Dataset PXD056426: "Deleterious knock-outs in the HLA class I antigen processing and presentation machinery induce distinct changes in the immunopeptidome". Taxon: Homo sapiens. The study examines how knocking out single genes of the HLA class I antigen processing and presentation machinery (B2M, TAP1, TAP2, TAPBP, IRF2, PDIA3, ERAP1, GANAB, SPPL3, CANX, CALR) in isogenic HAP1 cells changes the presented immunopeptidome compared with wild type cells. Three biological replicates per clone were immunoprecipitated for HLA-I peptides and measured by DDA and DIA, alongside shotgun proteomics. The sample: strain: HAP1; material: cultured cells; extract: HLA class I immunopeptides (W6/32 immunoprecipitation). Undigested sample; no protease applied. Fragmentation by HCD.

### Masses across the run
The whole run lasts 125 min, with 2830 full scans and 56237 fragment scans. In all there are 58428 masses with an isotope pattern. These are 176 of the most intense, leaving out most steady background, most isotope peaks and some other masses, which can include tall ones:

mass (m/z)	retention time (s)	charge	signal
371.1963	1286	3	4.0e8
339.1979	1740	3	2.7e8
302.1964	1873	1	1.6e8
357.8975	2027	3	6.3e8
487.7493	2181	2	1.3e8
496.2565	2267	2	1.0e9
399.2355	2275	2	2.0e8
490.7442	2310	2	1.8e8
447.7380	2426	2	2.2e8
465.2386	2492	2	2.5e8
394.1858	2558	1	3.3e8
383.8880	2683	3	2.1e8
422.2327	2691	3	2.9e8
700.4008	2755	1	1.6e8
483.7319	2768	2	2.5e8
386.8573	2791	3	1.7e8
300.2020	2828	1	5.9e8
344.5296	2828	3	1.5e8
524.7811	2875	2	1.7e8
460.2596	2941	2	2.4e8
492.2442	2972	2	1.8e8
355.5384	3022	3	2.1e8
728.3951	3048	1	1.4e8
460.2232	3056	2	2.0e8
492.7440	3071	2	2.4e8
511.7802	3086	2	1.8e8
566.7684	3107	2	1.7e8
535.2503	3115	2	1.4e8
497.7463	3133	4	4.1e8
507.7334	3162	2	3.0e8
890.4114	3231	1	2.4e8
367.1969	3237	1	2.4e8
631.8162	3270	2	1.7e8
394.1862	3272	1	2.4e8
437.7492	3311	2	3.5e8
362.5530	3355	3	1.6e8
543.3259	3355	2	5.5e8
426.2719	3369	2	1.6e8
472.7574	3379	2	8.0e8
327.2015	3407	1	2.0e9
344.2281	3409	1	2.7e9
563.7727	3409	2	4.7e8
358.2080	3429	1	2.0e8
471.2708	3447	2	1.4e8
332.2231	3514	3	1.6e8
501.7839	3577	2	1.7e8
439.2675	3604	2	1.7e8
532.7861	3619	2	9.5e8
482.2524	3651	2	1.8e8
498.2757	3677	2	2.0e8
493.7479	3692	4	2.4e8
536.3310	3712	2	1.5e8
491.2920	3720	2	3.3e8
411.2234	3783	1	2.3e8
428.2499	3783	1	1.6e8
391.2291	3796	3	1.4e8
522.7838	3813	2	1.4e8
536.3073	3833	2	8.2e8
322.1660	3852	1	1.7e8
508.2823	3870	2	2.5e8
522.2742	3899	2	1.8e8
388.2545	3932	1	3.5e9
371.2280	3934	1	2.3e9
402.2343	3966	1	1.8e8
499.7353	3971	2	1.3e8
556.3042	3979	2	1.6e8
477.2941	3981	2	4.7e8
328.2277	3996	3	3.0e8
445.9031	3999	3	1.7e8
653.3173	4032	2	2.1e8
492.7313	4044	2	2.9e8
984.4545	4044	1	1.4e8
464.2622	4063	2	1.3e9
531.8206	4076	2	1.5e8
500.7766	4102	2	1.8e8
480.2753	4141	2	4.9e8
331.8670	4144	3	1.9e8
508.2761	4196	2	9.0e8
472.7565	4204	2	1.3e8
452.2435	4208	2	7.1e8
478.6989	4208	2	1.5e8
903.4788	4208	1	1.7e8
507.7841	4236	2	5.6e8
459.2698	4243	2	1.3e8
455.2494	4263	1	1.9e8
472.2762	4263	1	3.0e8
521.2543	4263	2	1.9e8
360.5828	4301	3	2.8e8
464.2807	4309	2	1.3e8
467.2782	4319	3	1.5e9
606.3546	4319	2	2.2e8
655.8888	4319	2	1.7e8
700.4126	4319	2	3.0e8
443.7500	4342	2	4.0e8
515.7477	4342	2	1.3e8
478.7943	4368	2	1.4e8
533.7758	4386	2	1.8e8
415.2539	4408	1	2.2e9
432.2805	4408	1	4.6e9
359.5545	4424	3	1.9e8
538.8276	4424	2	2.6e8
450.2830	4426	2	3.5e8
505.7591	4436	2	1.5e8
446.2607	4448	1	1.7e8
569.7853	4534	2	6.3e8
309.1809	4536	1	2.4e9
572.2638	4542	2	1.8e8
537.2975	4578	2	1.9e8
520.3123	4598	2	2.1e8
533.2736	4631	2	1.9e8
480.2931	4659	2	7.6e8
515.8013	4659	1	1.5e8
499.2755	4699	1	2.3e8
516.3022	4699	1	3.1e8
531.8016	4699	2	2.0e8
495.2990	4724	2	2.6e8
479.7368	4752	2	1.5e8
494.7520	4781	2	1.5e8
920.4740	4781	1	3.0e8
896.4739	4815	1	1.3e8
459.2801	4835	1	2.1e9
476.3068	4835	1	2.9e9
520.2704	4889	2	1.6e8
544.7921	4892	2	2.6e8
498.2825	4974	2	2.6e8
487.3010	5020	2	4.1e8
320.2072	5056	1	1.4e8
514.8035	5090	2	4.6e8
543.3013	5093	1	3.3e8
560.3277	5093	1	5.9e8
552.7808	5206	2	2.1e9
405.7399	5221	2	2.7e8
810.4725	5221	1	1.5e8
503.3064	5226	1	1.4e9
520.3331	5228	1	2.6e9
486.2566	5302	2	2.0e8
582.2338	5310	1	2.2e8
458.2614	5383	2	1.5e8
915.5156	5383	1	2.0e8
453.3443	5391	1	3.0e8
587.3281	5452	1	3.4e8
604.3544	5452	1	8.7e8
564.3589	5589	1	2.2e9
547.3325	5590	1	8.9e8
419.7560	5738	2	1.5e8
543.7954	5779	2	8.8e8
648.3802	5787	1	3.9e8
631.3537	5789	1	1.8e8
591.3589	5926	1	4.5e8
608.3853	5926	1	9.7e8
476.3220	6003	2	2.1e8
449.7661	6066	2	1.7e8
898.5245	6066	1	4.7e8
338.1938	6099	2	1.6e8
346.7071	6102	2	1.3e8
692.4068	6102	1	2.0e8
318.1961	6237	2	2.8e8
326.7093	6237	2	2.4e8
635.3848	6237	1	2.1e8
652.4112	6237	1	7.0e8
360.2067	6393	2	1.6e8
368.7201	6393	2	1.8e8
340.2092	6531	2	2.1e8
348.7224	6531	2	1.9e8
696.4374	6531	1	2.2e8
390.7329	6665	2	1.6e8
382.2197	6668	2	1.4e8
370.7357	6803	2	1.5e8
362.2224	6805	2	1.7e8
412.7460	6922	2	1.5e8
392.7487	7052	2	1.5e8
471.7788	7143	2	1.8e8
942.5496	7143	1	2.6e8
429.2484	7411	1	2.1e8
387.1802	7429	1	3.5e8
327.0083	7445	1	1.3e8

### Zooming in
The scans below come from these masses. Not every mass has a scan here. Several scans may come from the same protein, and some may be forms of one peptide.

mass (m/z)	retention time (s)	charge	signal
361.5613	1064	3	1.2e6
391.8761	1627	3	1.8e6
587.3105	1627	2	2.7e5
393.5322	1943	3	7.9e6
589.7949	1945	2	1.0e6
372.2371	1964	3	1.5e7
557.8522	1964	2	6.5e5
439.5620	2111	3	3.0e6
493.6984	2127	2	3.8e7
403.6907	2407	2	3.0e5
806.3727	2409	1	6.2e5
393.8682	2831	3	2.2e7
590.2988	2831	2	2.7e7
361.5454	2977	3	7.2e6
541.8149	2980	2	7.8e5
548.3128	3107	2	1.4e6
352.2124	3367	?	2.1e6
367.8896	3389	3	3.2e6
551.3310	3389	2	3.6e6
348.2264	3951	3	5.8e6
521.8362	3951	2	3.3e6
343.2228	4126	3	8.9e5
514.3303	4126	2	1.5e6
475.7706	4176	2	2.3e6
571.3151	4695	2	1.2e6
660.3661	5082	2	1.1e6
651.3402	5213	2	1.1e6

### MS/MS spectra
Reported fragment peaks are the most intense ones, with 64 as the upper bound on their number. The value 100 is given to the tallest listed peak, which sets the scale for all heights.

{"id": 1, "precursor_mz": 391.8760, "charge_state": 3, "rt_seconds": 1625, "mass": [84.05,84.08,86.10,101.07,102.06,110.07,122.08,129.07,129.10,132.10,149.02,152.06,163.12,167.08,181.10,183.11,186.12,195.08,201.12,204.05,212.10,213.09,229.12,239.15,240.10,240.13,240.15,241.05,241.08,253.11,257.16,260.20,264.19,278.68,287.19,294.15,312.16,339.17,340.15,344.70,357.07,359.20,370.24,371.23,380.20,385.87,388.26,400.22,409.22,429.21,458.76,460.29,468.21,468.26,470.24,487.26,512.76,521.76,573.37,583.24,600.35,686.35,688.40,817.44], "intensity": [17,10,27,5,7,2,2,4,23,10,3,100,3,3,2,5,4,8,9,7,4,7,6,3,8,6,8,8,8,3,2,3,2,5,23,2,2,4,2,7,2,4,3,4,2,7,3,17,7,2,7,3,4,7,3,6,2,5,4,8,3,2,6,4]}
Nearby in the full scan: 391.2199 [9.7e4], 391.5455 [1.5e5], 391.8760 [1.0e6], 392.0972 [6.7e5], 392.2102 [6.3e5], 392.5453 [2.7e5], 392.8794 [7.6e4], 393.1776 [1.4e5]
Top hit: QEVEDGKQKL
Probability correct: 99%
Ions assigned: imm. E-H2O (84.05), imm. K-NH3 (84.08), imm. L/I (86.10), a1 (101.07), imm. E (102.06), y1 (132.10), b2-H2O (240.10), b2-NH3 (241.08), y2 (260.20), y5-NH3++ (278.68), y5++ (287.19), b3-H2O (339.17), b3-NH3 (340.15), y6++ (344.70), y3-H2O (370.24), y3-NH3 (371.23), precursor-H2O+++ (385.87), y3 (388.26), y7-H2O++ (400.22), y7++ (409.22), int DGKQ (429.21), y8++ (458.76), b4-H2O (468.21), b9-H2O++ (512.76), b9++ (521.76), y5 (573.37), b5-H2O (583.24), y6 (688.40), y7 (817.44)

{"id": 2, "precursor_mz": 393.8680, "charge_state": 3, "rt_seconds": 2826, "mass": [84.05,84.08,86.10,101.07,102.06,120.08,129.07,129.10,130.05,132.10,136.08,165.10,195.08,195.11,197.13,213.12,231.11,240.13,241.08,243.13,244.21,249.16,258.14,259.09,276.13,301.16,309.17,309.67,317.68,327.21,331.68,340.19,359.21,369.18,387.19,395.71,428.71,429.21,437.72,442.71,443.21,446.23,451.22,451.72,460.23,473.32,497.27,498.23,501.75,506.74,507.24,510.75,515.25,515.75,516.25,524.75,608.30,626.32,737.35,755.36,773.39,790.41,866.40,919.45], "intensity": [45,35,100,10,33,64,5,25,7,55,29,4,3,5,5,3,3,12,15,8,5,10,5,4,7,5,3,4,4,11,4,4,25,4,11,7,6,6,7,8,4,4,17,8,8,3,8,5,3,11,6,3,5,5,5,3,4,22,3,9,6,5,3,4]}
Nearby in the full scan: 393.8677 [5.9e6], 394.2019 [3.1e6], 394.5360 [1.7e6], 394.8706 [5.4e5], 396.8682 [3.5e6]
Top hit: KEKEFQEEL
Probability correct: 99%
Ions assigned: imm. E-H2O (84.05), imm. K-NH3 (84.08), imm. L/I (86.10), imm. Q (101.07), imm. E (102.06), imm. F (120.08), y1 (132.10), b2-H2O (240.13), int EE-H2O (241.08), y2-H2O (243.13), b2 (258.14), int EE (259.09), int FQ (276.13), b5++ (331.68), b6-NH3++ (387.19), b6++ (395.71), b7-H2O++ (451.22), b7-NH3++ (451.72), b7++ (460.23), b4-H2O (497.27), b8-H2O++ (515.75), b8++ (524.75), b6-NH3 (773.39), b6 (790.41), b7 (919.45)

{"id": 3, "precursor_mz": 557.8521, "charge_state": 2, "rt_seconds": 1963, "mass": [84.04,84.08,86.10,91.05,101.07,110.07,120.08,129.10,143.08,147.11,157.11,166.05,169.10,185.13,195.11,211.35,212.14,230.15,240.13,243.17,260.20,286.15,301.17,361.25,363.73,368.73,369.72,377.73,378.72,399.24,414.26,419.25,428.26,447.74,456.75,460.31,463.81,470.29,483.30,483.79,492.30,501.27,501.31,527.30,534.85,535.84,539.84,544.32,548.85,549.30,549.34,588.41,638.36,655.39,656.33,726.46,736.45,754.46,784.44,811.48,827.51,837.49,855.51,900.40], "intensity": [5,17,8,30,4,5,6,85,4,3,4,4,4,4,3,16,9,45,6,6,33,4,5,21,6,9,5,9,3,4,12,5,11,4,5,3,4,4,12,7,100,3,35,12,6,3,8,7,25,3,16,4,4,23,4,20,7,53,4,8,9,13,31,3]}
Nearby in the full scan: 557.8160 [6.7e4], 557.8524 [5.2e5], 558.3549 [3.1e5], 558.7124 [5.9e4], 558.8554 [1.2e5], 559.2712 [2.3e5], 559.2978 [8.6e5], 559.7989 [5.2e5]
Top hit: REIQKVTKL
Probability correct: 99%
Ions assigned: imm. E-H2O (84.04), imm. K-NH3 (84.08), imm. L/I (86.10), imm. Q (101.07), int TK-H2O (212.14), int TK (230.15), y2-NH3 (243.17), y2 (260.20), b2 (286.15), y3 (361.25), b6-H2O++ (368.73), b6++ (377.73), b3 (399.24), b7-H2O++ (419.25), b7++ (428.26), y4 (460.31), b8-H2O++ (483.30), b8-NH3++ (483.79), b8++ (492.30), b4 (527.30), precursor-H2O++ (548.85), precursor-NH3++ (549.34), y5 (588.41), b5-NH3 (638.36), b5 (655.39), a6 (726.46), b6-H2O (736.45), b6 (754.46), a7 (827.51), b7-H2O (837.49), b7 (855.51)

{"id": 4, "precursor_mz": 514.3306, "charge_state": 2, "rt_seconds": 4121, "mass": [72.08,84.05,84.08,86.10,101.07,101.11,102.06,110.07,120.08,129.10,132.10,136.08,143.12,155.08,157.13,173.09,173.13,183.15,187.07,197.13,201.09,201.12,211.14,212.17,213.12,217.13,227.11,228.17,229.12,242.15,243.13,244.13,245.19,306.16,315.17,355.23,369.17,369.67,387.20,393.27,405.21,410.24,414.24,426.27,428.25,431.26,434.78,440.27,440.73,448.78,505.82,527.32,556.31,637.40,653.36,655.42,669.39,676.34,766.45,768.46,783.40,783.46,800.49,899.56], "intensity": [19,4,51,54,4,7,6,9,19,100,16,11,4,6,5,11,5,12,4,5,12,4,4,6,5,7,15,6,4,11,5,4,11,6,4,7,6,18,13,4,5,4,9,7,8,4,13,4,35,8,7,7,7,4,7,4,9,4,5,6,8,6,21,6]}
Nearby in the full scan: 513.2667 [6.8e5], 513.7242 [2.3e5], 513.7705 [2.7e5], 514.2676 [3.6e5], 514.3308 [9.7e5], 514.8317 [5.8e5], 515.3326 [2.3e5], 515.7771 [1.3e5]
Top hit: KVADKIQLI
Probability correct: 99%
Ions assigned: imm. V (72.08), imm. Q-NH3 (84.05), imm. K-NH3 (84.08), imm. L/I (86.10), imm. Q (101.07), a1 (101.11), y1 (132.10), b2-NH3 (211.14), b2 (228.17), y2 (245.19), int ADK (315.17), y3-H2O (355.23), b4 (414.24), int ADKI (428.25), b8-NH3++ (440.27), b8++ (448.78), precursor-NH3++ (505.82), b6-H2O (637.40), b6 (655.42), b7-NH3 (766.45), y7 (800.49), y8 (899.56)

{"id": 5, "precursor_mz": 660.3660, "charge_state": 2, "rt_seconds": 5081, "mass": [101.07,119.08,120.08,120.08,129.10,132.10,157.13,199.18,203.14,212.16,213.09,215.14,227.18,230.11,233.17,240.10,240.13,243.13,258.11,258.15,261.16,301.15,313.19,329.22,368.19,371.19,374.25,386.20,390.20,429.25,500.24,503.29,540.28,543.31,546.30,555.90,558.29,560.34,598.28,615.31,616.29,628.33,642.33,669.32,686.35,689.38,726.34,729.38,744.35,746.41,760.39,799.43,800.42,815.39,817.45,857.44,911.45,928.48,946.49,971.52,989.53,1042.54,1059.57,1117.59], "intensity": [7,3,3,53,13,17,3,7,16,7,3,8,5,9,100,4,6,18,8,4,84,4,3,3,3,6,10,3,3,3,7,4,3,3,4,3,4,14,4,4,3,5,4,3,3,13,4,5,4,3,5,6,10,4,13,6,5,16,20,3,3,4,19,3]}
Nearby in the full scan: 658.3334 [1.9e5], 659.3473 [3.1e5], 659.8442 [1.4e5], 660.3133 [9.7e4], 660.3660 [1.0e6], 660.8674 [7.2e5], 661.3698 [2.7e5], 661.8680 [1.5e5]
Top hit: FLLEQEKTQAL
Probability correct: 99%
Ions assigned: imm. Q (101.07), imm. F (120.08), y1 (132.10), int LL-CO (199.18), y2 (203.14), int LE-CO (215.14), int LL (227.18), int TQ (230.11), a2 (233.17), int EQ-H2O (240.10), int EK-H2O (240.13), int LE (243.13), int EQ (258.11), int EK (258.15), b2 (261.16), int TQA (301.15), y3-H2O (313.19), int QEK-H2O (368.19), int LEQ (371.19), b3 (374.25), int QEK (386.20), int KTQA (429.25), int LEQE (500.24), b4 (503.29), y5-NH3 (543.31), y5 (560.34), y6 (689.38), b6 (760.39), y7-H2O (799.43), y7-NH3 (800.42), y7 (817.45), y8-H2O (928.48), y8 (946.49), b8-H2O (971.52), b8 (989.53), y9-NH3 (1042.54), y9 (1059.57), b9 (1117.59)

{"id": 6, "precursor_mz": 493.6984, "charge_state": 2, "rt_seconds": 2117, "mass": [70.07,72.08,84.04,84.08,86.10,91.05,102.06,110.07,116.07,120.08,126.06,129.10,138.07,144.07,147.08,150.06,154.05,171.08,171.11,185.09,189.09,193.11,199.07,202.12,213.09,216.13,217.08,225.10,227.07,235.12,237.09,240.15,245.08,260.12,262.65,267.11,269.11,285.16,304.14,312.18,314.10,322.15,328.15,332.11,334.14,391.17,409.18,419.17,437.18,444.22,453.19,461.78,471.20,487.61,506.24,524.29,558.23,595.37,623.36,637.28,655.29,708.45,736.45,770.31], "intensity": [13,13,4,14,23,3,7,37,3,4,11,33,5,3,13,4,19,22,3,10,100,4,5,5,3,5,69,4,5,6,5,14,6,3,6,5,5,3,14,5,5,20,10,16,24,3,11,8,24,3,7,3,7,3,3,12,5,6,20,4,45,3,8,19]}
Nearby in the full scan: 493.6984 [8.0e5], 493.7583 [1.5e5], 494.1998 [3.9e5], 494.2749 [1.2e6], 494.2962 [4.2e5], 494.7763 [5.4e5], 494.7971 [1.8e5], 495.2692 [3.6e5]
Top hit: SEDPSHPSM
Probability correct: 99%
Ions assigned: imm. P (70.07), imm. E-H2O (84.04), imm. E (102.06), imm. H (110.07), y1 (150.06), int PS (185.09), a2 (189.09), b2-H2O (199.07), int DP (213.09), b2 (217.08), int SH (225.10), int ED-H2O (227.07), int HP (235.12), y2 (237.09), int ED (245.08), int PSH-H2O (304.14), b3-H2O (314.10), int PSH (322.15), y6++ (328.15), b3 (332.11), y3 (334.14), int SHPS (409.18), int DPSH (437.18), y4-H2O (453.19), y4 (471.20), int PSHPS (506.24), y5 (558.23), y6-H2O (637.28), y6 (655.29), y7 (770.31)

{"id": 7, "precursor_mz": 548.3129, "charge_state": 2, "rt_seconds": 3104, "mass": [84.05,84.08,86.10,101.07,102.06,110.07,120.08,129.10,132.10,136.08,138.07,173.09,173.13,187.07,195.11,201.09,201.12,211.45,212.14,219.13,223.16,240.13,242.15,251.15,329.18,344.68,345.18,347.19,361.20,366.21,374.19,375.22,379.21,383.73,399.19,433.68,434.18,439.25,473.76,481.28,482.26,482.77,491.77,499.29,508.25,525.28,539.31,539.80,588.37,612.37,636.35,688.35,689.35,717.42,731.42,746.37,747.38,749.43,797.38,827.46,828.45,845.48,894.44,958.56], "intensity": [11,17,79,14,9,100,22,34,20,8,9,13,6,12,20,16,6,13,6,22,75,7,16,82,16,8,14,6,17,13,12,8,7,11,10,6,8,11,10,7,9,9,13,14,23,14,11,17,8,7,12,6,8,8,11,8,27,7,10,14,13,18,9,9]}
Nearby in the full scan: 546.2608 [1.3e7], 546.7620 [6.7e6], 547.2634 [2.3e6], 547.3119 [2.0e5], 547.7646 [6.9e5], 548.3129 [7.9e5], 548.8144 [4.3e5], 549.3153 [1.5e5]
Top hit: HLQEKLQSL
Probability correct: 99%
Ions assigned: imm. E-H2O (84.05), imm. K-NH3 (84.08), imm. L/I (86.10), imm. Q (101.07), imm. E (102.06), imm. H (110.07), y1 (132.10), y2-H2O (201.12), y2 (219.13), a2 (223.16), int LQ (242.15), b2 (251.15), y3-H2O (329.18), y3 (347.19), b3-H2O (361.20), b6-H2O++ (366.21), b6++ (375.22), b3 (379.21), b7++ (439.25), b8-H2O++ (473.76), b8++ (482.77), int LQEK (499.29), b4 (508.25), precursor-H2O++ (539.31), precursor-NH3++ (539.80), y5 (588.37), b5 (636.35), y6 (717.42), b6-H2O (731.42), b6 (749.43), y7-H2O (827.46), y7-NH3 (828.45), y7 (845.48), y8 (958.56)

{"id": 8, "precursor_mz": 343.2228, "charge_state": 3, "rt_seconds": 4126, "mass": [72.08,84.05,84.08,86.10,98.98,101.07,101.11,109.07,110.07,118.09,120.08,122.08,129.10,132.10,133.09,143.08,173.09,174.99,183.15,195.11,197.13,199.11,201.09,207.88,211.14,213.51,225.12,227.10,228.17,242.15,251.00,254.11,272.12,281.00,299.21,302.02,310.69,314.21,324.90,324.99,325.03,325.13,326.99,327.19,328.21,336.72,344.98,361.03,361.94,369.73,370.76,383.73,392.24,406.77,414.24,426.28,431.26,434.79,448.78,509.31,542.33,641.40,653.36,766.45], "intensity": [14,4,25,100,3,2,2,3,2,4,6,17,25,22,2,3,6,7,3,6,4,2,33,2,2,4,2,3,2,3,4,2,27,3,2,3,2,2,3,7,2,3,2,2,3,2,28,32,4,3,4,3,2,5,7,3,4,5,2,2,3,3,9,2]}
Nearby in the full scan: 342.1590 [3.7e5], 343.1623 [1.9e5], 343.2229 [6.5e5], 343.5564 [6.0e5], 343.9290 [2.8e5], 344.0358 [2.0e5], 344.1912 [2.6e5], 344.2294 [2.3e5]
The same neutral mass as scan 4, at another charge and at about the same time. The peaks in common include that scan's b2, b4, b8++ and y1.
Top hit: KVADKIQLI
Probability correct: 99%
Ions assigned: imm. V (72.08), imm. Q-NH3 (84.05), imm. K-NH3 (84.08), imm. L/I (86.10), imm. Q (101.07), a1 (101.11), y1 (132.10), b4-NH3++ (199.11), b2-NH3 (211.14), b2 (228.17), b3 (299.21), b6++ (328.21), b7-NH3++ (383.73), b7++ (392.24), b4 (414.24), b8++ (448.78), b5 (542.33), b7-NH3 (766.45)

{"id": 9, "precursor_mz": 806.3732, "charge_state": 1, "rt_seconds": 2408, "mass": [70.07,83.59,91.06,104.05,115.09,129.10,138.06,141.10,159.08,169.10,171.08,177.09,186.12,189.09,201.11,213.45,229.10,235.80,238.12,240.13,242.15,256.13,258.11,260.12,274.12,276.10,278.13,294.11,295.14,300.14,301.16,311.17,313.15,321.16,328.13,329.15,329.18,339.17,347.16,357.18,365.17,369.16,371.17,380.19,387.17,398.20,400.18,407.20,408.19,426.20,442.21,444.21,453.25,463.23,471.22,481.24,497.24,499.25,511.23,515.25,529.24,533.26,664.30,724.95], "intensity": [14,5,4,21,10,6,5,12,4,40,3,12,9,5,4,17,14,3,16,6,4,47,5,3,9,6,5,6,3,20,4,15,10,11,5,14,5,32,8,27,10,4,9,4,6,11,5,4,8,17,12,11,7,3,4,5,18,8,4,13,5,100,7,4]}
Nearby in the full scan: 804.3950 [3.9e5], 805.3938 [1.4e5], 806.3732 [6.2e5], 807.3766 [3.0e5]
Top hit: AAMPASTSA
Probability correct: 99%
Ions assigned: imm. P (70.07), imm. M (104.05), a2 (115.09), y2-H2O (159.08), y2 (177.09), int PAS-H2O (238.12), int PAS (256.13), y3-H2O (260.12), b3 (274.12), y3 (278.13), int AMP (300.14), y4-H2O (347.16), int PAST (357.18), y4 (365.17), b4 (371.17), int MPAS (387.17), b5 (442.21), int PASTS (444.21), b6-H2O (511.23), y6-H2O (515.25), b6 (529.24), y6 (533.26), y7 (664.30)

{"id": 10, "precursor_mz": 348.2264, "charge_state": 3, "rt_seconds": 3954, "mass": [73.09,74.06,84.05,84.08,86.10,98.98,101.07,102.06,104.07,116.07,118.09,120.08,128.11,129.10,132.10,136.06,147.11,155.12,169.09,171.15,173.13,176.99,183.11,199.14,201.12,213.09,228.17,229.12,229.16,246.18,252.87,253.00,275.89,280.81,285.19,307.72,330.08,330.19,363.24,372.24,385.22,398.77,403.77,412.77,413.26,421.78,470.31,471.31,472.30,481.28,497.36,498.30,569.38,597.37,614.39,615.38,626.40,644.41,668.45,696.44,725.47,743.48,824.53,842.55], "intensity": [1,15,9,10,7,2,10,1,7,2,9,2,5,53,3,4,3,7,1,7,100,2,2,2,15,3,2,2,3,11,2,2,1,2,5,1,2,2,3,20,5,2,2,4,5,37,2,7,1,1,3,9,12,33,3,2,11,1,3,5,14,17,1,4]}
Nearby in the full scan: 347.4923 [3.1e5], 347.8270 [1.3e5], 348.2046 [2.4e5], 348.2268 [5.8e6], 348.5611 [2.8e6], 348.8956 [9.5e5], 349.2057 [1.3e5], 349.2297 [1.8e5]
Top hit: TVVERLVKV
Probability correct: 99%
Ions assigned: a1 (74.06), imm. E-H2O (84.05), imm. K-NH3 (84.08), imm. L/I (86.10), imm. E (102.06), y1 (118.09), int VV-CO (171.15), y3++ (173.13), b2-H2O (183.11), int VV (199.14), b2 (201.12), y2-H2O (228.17), int VE (229.12), y2-NH3 (229.16), y2 (246.18), y5++ (307.72), y6-H2O++ (363.24), y6++ (372.24), int VER (385.22), y7-H2O++ (412.77), y7-NH3++ (413.26), y7++ (421.78), y8++ (471.31), int RLVK (497.36), int VERL (498.30), y6-H2O (725.47), y6 (743.48), y7-H2O (824.53), y7 (842.55)

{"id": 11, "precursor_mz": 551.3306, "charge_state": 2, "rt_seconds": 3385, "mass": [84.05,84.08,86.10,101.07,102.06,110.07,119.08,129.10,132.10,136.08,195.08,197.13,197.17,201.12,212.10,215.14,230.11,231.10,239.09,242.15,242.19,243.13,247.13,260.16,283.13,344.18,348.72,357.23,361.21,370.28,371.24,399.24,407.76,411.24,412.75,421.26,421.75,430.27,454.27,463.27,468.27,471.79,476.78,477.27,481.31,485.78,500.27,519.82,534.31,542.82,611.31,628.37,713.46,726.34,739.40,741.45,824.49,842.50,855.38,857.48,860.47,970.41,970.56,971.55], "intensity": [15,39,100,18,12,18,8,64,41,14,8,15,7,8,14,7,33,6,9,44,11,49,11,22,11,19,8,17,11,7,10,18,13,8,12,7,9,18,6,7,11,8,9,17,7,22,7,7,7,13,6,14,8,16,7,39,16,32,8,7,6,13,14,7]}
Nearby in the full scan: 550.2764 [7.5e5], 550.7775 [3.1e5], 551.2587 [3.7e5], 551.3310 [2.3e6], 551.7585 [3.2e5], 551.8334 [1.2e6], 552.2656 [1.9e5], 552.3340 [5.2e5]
Top hit: KLKEEITQL
Probability correct: 90%
Also possible: KIKEEITQL - 5%
I/L variants: identical fragment masses.
Ions assigned under the best match: imm. E-H2O (84.05), imm. K-NH3 (84.08), imm. L/I (86.10), imm. Q (101.07), imm. E (102.06), y1 (132.10), int IT-H2O (197.13), int TQ-H2O (212.10), int IT (215.14), int TQ (230.11), y2-H2O (242.15), b2 (242.19), y2-NH3 (243.13), y2 (260.16), y3-NH3 (344.18), y3 (361.21), b3 (370.28), b7-H2O++ (412.75), b7++ (421.75), b8-H2O++ (476.78), b8-NH3++ (477.27), b4-H2O (481.31), b8++ (485.78), int LKEE (500.27), precursor-NH3++ (542.82), b5 (628.37), a6 (713.46), b6 (741.45), b7-H2O (824.49), b7 (842.50), y7 (860.47), b8 (970.56)

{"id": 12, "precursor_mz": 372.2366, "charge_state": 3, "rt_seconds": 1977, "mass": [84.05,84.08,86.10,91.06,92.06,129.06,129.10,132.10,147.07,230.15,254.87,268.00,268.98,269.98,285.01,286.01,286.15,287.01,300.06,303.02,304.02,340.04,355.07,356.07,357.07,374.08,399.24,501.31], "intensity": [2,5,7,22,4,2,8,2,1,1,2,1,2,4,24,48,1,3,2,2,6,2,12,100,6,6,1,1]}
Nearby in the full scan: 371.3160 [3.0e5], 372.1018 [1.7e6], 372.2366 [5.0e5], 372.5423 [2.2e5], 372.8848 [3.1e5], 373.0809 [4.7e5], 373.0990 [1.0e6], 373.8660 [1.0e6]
Top hit: REIQKVTKL
Probability correct: 90%
Ions assigned: imm. E-H2O (84.05), imm. K-NH3 (84.08), imm. L/I (86.10), y1 (132.10), b2 (286.15), b3 (399.24)

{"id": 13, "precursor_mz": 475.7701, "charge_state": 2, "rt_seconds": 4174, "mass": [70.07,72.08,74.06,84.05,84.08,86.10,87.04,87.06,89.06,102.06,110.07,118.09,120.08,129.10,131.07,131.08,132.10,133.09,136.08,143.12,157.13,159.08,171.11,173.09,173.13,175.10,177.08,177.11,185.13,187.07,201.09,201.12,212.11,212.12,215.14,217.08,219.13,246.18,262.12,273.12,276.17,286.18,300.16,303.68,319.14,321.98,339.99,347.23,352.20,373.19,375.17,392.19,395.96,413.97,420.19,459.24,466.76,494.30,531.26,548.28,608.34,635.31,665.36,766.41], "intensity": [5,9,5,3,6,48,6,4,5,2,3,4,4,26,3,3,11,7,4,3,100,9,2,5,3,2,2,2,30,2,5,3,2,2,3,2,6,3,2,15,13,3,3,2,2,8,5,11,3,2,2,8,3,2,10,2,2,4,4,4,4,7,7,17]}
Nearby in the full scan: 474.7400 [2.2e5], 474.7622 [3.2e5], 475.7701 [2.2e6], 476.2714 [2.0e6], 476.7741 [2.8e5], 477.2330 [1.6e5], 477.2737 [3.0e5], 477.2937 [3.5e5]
Top hit: AITGNFKSL
Probability correct: 99%
Ions assigned: imm. T (74.06), imm. K-NH3 (84.08), imm. L/I (86.10), imm. N (87.06), imm. F (120.08), int TG-CO (131.08), y1 (132.10), a2 (157.13), int TG (159.08), b2 (185.13), y2-H2O (201.12), int IT (215.14), y2 (219.13), int NF (262.12), int TGN (273.12), int FK (276.17), b3 (286.18), int GNF (319.14), y3 (347.23), int TGNF (420.19), precursor-H2O++ (466.76), y4 (494.30), y5 (608.34), y6 (665.36), y7 (766.41)

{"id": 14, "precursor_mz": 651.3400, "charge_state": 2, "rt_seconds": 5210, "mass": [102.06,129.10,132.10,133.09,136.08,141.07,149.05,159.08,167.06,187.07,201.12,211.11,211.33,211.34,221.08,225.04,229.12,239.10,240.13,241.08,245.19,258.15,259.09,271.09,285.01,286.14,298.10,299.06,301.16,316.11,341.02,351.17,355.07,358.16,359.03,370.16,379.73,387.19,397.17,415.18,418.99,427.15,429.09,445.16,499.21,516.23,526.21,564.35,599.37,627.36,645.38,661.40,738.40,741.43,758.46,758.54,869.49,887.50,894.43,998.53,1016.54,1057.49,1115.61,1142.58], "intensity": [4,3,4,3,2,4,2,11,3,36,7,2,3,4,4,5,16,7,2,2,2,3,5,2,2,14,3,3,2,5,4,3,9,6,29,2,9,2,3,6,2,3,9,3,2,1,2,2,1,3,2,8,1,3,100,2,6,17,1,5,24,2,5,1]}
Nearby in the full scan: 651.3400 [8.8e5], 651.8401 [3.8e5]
Top hit: GEVEEPPRYLL
Probability correct: 99%
Ions assigned: imm. E (102.06), y1 (132.10), imm. Y (136.08), a2 (159.08), b2 (187.07), int EV-CO (201.12), int EV-H2O (211.11), int EV (229.12), int EE-H2O (241.08), y2 (245.19), a3 (258.15), int EE (259.09), b3 (286.14), int EVE (358.16), y6++ (379.73), a4 (387.19), b4-H2O (397.17), b4 (415.18), b5-H2O (526.21), y4 (564.35), int PPRYL (627.36), y5 (661.40), y6-NH3 (741.43), y6 (758.46), y7-H2O (869.49), y7 (887.50), b8 (894.43), y8-H2O (998.53), y8 (1016.54), b9 (1057.49), y9 (1115.61)

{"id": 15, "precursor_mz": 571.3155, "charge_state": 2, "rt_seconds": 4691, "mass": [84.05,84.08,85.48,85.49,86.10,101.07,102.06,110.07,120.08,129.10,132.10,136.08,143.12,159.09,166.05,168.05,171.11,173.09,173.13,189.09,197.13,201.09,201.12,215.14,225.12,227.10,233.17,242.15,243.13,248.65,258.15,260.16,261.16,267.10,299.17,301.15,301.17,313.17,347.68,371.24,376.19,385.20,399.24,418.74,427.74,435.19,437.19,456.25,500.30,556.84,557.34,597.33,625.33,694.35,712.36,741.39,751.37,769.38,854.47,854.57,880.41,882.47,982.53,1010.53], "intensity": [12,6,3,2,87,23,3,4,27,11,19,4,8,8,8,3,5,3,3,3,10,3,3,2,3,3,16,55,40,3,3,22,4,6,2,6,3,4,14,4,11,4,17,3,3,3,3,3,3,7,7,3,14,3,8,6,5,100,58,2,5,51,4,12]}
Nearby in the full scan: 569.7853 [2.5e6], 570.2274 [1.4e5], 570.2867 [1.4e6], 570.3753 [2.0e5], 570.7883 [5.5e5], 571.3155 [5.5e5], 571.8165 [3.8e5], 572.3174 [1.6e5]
Top hit: RELPESGIQL
Probability correct: 99%
Ions assigned: imm. E-H2O (84.05), imm. L/I (86.10), imm. Q (101.07), imm. E (102.06), y1 (132.10), int GI-CO (143.12), int GI (171.11), int PE (227.10), y2-H2O (242.15), y2-NH3 (243.13), int SGI (258.15), y2 (260.16), int GIQ (299.17), b5++ (313.17), b6-H2O++ (347.68), a3 (371.24), b7-H2O++ (376.19), b7++ (385.20), b3 (399.24), a5 (597.33), b5 (625.33), b6 (712.36), a7 (741.39), b7-H2O (751.37), b7 (769.38), a8 (854.47), b8 (882.47), a9 (982.53), b9 (1010.53)

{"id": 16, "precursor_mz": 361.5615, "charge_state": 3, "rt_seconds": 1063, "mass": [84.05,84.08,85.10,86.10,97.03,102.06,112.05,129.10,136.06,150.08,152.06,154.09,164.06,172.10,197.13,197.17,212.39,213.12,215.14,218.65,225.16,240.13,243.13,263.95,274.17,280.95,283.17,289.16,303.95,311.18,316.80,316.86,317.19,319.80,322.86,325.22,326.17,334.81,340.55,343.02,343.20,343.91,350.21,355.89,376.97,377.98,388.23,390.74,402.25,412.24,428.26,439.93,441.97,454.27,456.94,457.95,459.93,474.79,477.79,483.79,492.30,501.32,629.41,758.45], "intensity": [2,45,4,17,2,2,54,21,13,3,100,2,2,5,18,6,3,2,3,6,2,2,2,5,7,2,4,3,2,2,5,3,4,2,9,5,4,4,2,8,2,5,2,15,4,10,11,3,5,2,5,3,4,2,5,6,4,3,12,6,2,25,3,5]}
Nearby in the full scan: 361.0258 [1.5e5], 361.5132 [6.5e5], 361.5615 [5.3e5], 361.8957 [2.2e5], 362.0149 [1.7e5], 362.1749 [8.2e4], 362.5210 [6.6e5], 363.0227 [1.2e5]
Top hit: KPVEKVQRV
Probability correct: 99%
Ions assigned: imm. E-H2O (84.05), imm. K-NH3 (84.08), imm. E (102.06), b5-NH3++ (283.17), b3 (325.22), precursor-NH3+++ (355.89), y3 (402.25), b4 (454.27), b8-NH3++ (474.79), y8++ (477.79), y4 (501.32), y5 (629.41), y6 (758.45)

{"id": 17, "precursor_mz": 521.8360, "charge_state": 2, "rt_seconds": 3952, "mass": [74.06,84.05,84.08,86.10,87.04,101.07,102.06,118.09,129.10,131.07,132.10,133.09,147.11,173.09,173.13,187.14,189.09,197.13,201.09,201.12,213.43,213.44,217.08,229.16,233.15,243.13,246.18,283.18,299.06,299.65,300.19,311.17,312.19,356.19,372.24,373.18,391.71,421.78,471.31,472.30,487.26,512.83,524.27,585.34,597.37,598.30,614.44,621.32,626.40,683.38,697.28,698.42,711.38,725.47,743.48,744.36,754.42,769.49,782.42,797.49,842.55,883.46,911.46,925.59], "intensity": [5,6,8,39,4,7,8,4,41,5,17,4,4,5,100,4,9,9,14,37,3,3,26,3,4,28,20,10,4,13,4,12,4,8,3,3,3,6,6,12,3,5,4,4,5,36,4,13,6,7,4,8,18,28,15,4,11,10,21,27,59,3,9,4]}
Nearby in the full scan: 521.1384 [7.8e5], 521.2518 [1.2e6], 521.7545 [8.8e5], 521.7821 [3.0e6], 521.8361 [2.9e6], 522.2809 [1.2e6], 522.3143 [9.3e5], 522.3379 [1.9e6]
The same neutral mass as scan 10, in a different charge state and at about the same time. The peaks in common include that scan's b2, y1, y2, y6, y6++, y7, y7++ and y8++.
Top hit: TVVERLVKV
Probability correct: 99%
Ions assigned: a1 (74.06), imm. E-H2O (84.05), imm. K-NH3 (84.08), imm. L/I (86.10), imm. E (102.06), y1 (118.09), a2 (173.13), b2 (201.12), y2-NH3 (229.16), y2 (246.18), b3 (300.19), y6++ (372.24), y7++ (421.78), y8++ (471.31), precursor-H2O++ (512.83), b5 (585.34), y5 (614.44), b6 (698.42), y6-H2O (725.47), y6 (743.48), a7 (769.49), b7 (797.49), y7 (842.55), b8 (925.59)

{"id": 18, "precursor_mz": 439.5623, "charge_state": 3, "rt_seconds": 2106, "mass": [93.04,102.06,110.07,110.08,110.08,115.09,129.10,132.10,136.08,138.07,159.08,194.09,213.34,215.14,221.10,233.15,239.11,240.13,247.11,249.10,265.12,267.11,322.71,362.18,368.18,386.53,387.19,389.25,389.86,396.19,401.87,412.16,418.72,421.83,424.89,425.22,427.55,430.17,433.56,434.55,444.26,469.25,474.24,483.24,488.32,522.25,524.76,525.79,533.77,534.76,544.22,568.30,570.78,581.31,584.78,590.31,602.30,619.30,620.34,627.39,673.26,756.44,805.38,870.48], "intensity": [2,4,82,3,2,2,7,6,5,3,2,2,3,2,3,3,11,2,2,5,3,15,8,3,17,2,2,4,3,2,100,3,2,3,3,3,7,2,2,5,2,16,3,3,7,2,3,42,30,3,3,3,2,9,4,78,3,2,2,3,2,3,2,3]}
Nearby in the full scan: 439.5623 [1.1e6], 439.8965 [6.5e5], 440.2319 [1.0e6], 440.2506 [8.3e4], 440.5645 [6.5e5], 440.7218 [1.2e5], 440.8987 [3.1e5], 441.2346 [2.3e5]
Top hit: HEYNERVRTL
Probability correct: 99%
Ions assigned: imm. E (102.06), imm. H (110.07), y1 (132.10), imm. Y (136.08), y2-H2O (215.14), y2 (233.15), a2 (239.11), b2-H2O (249.10), b2 (267.11), y5++ (322.71), y3 (389.25), b3-H2O (412.16), b3 (430.17), precursor-H2O+++ (433.56), y7++ (444.26), y4 (488.32), y8++ (525.79), b8-H2O++ (533.77), b4 (544.22), y9-H2O++ (581.31), b9-NH3++ (584.78), y9++ (590.31), y5-NH3 (627.39), b5 (673.26), y6-NH3 (756.44), y7-NH3 (870.48)

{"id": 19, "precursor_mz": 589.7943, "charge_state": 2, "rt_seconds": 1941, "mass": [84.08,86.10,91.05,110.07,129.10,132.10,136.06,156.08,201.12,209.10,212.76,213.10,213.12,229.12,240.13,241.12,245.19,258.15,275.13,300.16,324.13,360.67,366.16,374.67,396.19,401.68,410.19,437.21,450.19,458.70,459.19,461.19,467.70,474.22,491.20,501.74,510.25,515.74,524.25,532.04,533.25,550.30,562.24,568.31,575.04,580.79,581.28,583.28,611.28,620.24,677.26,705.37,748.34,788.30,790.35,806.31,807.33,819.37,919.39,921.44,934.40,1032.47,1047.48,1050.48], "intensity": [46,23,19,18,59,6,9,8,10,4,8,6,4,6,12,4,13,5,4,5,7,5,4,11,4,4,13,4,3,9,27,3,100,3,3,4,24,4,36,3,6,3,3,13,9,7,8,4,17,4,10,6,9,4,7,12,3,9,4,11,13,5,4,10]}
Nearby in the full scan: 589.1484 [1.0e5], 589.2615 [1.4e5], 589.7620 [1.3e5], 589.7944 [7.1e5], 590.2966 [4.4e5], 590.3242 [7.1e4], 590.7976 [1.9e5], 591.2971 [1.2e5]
Top hit: KESEHHADLL
Probability correct: 99%
Ions assigned: imm. K-NH3 (84.08), imm. L/I (86.10), imm. H (110.07), y1 (132.10), int DL-CO (201.12), int HA (209.10), int DL (229.12), b2-H2O (240.13), b2-NH3 (241.12), y2 (245.19), b2 (258.15), int HH (275.13), int ADL (300.16), int HAD (324.13), b6-NH3++ (366.16), b6++ (374.67), b7-NH3++ (401.68), b7++ (410.19), int HADL (437.21), b8-H2O++ (458.70), b8-NH3++ (459.19), int HHAD (461.19), b8++ (467.70), b4 (474.22), int SEHH (491.20), b9-NH3++ (515.74), b9++ (524.25), y5-H2O (550.30), y5 (568.31), precursor-H2O++ (580.79), precursor-NH3++ (581.28), a5 (583.28), b5 (611.28), y6 (705.37), b6 (748.34), b7 (819.37), y8 (921.44), b8 (934.40), y9-H2O (1032.47), b9 (1047.48), y9 (1050.48)

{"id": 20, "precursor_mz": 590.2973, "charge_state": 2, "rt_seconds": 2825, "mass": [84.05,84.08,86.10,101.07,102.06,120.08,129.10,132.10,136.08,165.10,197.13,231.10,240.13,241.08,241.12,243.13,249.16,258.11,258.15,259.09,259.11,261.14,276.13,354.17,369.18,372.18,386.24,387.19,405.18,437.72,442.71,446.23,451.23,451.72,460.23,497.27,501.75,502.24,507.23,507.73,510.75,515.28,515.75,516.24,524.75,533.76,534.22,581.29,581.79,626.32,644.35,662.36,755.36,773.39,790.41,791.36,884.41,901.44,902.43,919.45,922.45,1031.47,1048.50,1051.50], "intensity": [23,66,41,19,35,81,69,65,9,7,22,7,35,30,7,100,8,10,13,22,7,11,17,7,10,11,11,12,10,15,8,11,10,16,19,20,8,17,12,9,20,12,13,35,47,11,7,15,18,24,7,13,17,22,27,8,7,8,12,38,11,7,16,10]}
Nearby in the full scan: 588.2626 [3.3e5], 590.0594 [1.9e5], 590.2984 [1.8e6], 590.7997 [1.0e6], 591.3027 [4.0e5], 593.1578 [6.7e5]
The same neutral mass as scan 2, at another charge and at about the same time. The peaks in common include scan 2's b2, b6, b7, b7++, b8++ and y1.
Top hit: KEKEFQEEL
Probability correct: 99%
Ions assigned: imm. E-H2O (84.05), imm. K-NH3 (84.08), imm. L/I (86.10), imm. Q (101.07), imm. E (102.06), imm. F (120.08), y1 (132.10), int EE-CO (231.10), b2-H2O (240.13), int EE-H2O (241.08), b2-NH3 (241.12), y2-H2O (243.13), int QE (258.11), b2 (258.15), int EE (259.09), y2 (261.14), int FQ (276.13), y3-H2O (372.18), b3 (386.24), b6-NH3++ (387.19), int EFQ (405.18), b7-H2O++ (451.23), b7-NH3++ (451.72), b7++ (460.23), b4-H2O (497.27), b4 (515.28), b8-H2O++ (515.75), b8-NH3++ (516.24), b8++ (524.75), int EFQE (534.22), precursor-H2O++ (581.29), precursor-NH3++ (581.79), b5-H2O (644.35), b6-NH3 (773.39), b6 (790.41), b7-H2O (901.44), b7-NH3 (902.43), b7 (919.45), y7 (922.45), b8-NH3 (1031.47), b8 (1048.50), y8 (1051.50)

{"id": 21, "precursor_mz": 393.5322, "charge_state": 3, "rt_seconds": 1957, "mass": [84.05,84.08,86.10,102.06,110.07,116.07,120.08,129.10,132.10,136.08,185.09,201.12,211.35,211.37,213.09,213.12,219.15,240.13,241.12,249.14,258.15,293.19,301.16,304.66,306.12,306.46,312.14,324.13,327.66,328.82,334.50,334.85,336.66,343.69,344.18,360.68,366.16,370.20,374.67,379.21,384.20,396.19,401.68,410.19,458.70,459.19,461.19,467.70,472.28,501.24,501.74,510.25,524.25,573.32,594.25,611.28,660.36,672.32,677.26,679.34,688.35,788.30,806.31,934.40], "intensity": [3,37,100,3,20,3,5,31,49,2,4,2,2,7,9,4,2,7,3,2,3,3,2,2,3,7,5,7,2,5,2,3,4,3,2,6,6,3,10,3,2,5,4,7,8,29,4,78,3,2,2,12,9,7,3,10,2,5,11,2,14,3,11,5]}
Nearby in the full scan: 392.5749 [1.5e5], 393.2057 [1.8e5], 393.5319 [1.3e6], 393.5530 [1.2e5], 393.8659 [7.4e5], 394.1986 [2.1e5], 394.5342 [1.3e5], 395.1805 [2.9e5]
Same neutral mass as scan 19, at another charge and at about the same time. Shared peaks include scan 19's b2, b5, b6++, b7++, b8, b8++, b9++ and y1.
Top hit: KESEHHADLL
Probability correct: 99%
Ions assigned: imm. E-H2O (84.05), imm. K-NH3 (84.08), imm. L/I (86.10), imm. E (102.06), imm. H (110.07), y1 (132.10), b2-H2O (240.13), b2-NH3 (241.12), b2 (258.15), int HAD (324.13), y6-H2O++ (344.18), b6-NH3++ (366.16), b6++ (374.67), b7-NH3++ (401.68), b7++ (410.19), b8-H2O++ (458.70), b8-NH3++ (459.19), int HHAD (461.19), b8++ (467.70), b9++ (524.25), b5-NH3 (594.25), b5 (611.28), b8 (934.40)

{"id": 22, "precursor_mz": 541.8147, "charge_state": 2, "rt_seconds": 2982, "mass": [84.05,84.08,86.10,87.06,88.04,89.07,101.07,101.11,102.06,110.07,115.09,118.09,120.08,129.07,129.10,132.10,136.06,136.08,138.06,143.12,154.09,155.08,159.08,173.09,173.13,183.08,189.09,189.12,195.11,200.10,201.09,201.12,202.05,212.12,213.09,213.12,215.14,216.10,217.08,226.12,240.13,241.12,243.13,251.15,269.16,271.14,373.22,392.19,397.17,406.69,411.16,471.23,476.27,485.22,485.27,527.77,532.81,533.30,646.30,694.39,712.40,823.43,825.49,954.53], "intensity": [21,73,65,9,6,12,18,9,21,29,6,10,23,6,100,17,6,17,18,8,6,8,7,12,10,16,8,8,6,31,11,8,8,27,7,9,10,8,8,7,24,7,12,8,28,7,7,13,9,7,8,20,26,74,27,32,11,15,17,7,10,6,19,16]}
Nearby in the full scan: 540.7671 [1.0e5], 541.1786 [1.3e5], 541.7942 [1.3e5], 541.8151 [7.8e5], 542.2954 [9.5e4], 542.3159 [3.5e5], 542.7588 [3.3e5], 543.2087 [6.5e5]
Top hit: KELDSKLHL
Probability correct: 99%
Ions assigned: imm. E-H2O (84.05), imm. K-NH3 (84.08), imm. L/I (86.10), imm. D (88.04), a1 (101.11), imm. E (102.06), imm. H (110.07), y1 (132.10), b2-H2O (240.13), b2-NH3 (241.12), y2-H2O (251.15), y2 (269.16), b8++ (476.27), precursor-H2O++ (532.81), precursor-NH3++ (533.30), y6-H2O (694.39), y6 (712.40), y7 (825.49), y8 (954.53)

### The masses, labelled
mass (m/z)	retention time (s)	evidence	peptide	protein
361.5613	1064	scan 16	KPVEKVQRV	RNF216
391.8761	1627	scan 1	QEVEDGKQKL	CENPF
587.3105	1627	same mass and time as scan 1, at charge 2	QEVEDGKQKL	CENPF
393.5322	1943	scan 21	KESEHHADLL	CENPF
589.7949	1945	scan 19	KESEHHADLL	CENPF
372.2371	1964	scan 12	REIQKVTKL	DYNC1H1
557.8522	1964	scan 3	REIQKVTKL	DYNC1H1
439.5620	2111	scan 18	HEYNERVRTL	CENPF
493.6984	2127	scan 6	SEDPSHPSM	CHD4
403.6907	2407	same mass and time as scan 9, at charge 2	AAMPASTSA	NUP155
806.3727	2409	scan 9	AAMPASTSA	NUP155
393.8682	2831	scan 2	KEKEFQEEL	CENPF
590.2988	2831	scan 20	KEKEFQEEL	CENPF
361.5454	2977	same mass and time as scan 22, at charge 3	KELDSKLHL	CENPF
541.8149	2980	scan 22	KELDSKLHL	CENPF
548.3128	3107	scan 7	HLQEKLQSL	CENPF
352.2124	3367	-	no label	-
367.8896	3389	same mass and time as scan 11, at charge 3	KLKEEITQL	KIF20B (or a close relative)
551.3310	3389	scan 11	KLKEEITQL	KIF20B (or a close relative)
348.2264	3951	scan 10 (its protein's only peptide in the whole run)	TVVERLVKV	XPO6 (rests on one peptide)
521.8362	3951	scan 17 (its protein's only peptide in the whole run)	TVVERLVKV	XPO6 (rests on one peptide)
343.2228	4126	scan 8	KVADKIQLI	PGK1 (or a close relative)
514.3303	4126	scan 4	KVADKIQLI	PGK1 (or a close relative)
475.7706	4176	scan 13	AITGNFKSL	NUP155
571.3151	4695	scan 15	RELPESGIQL	EIF2B4
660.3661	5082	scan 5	FLLEQEKTQAL	ATRIP
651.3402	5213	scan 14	GEVEEPPRYLL	POLR2B

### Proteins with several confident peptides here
- Scans 1, 2, 7, 18, 19, 20, 21 and 22: 6 peptides of Centromere protein F (CENPF, P49454). These scans cover residues 392-400, 659-668, 1805-1813, 2032-2040, 2325-2334 and 2508-2517 of its 3114 residues.
- Scans 9 and 13: 2 peptides of Nuclear pore complex protein Nup155 (NUP155, O75694). These scans cover residues 8-16 and 1375-1383 of its 1391 residues.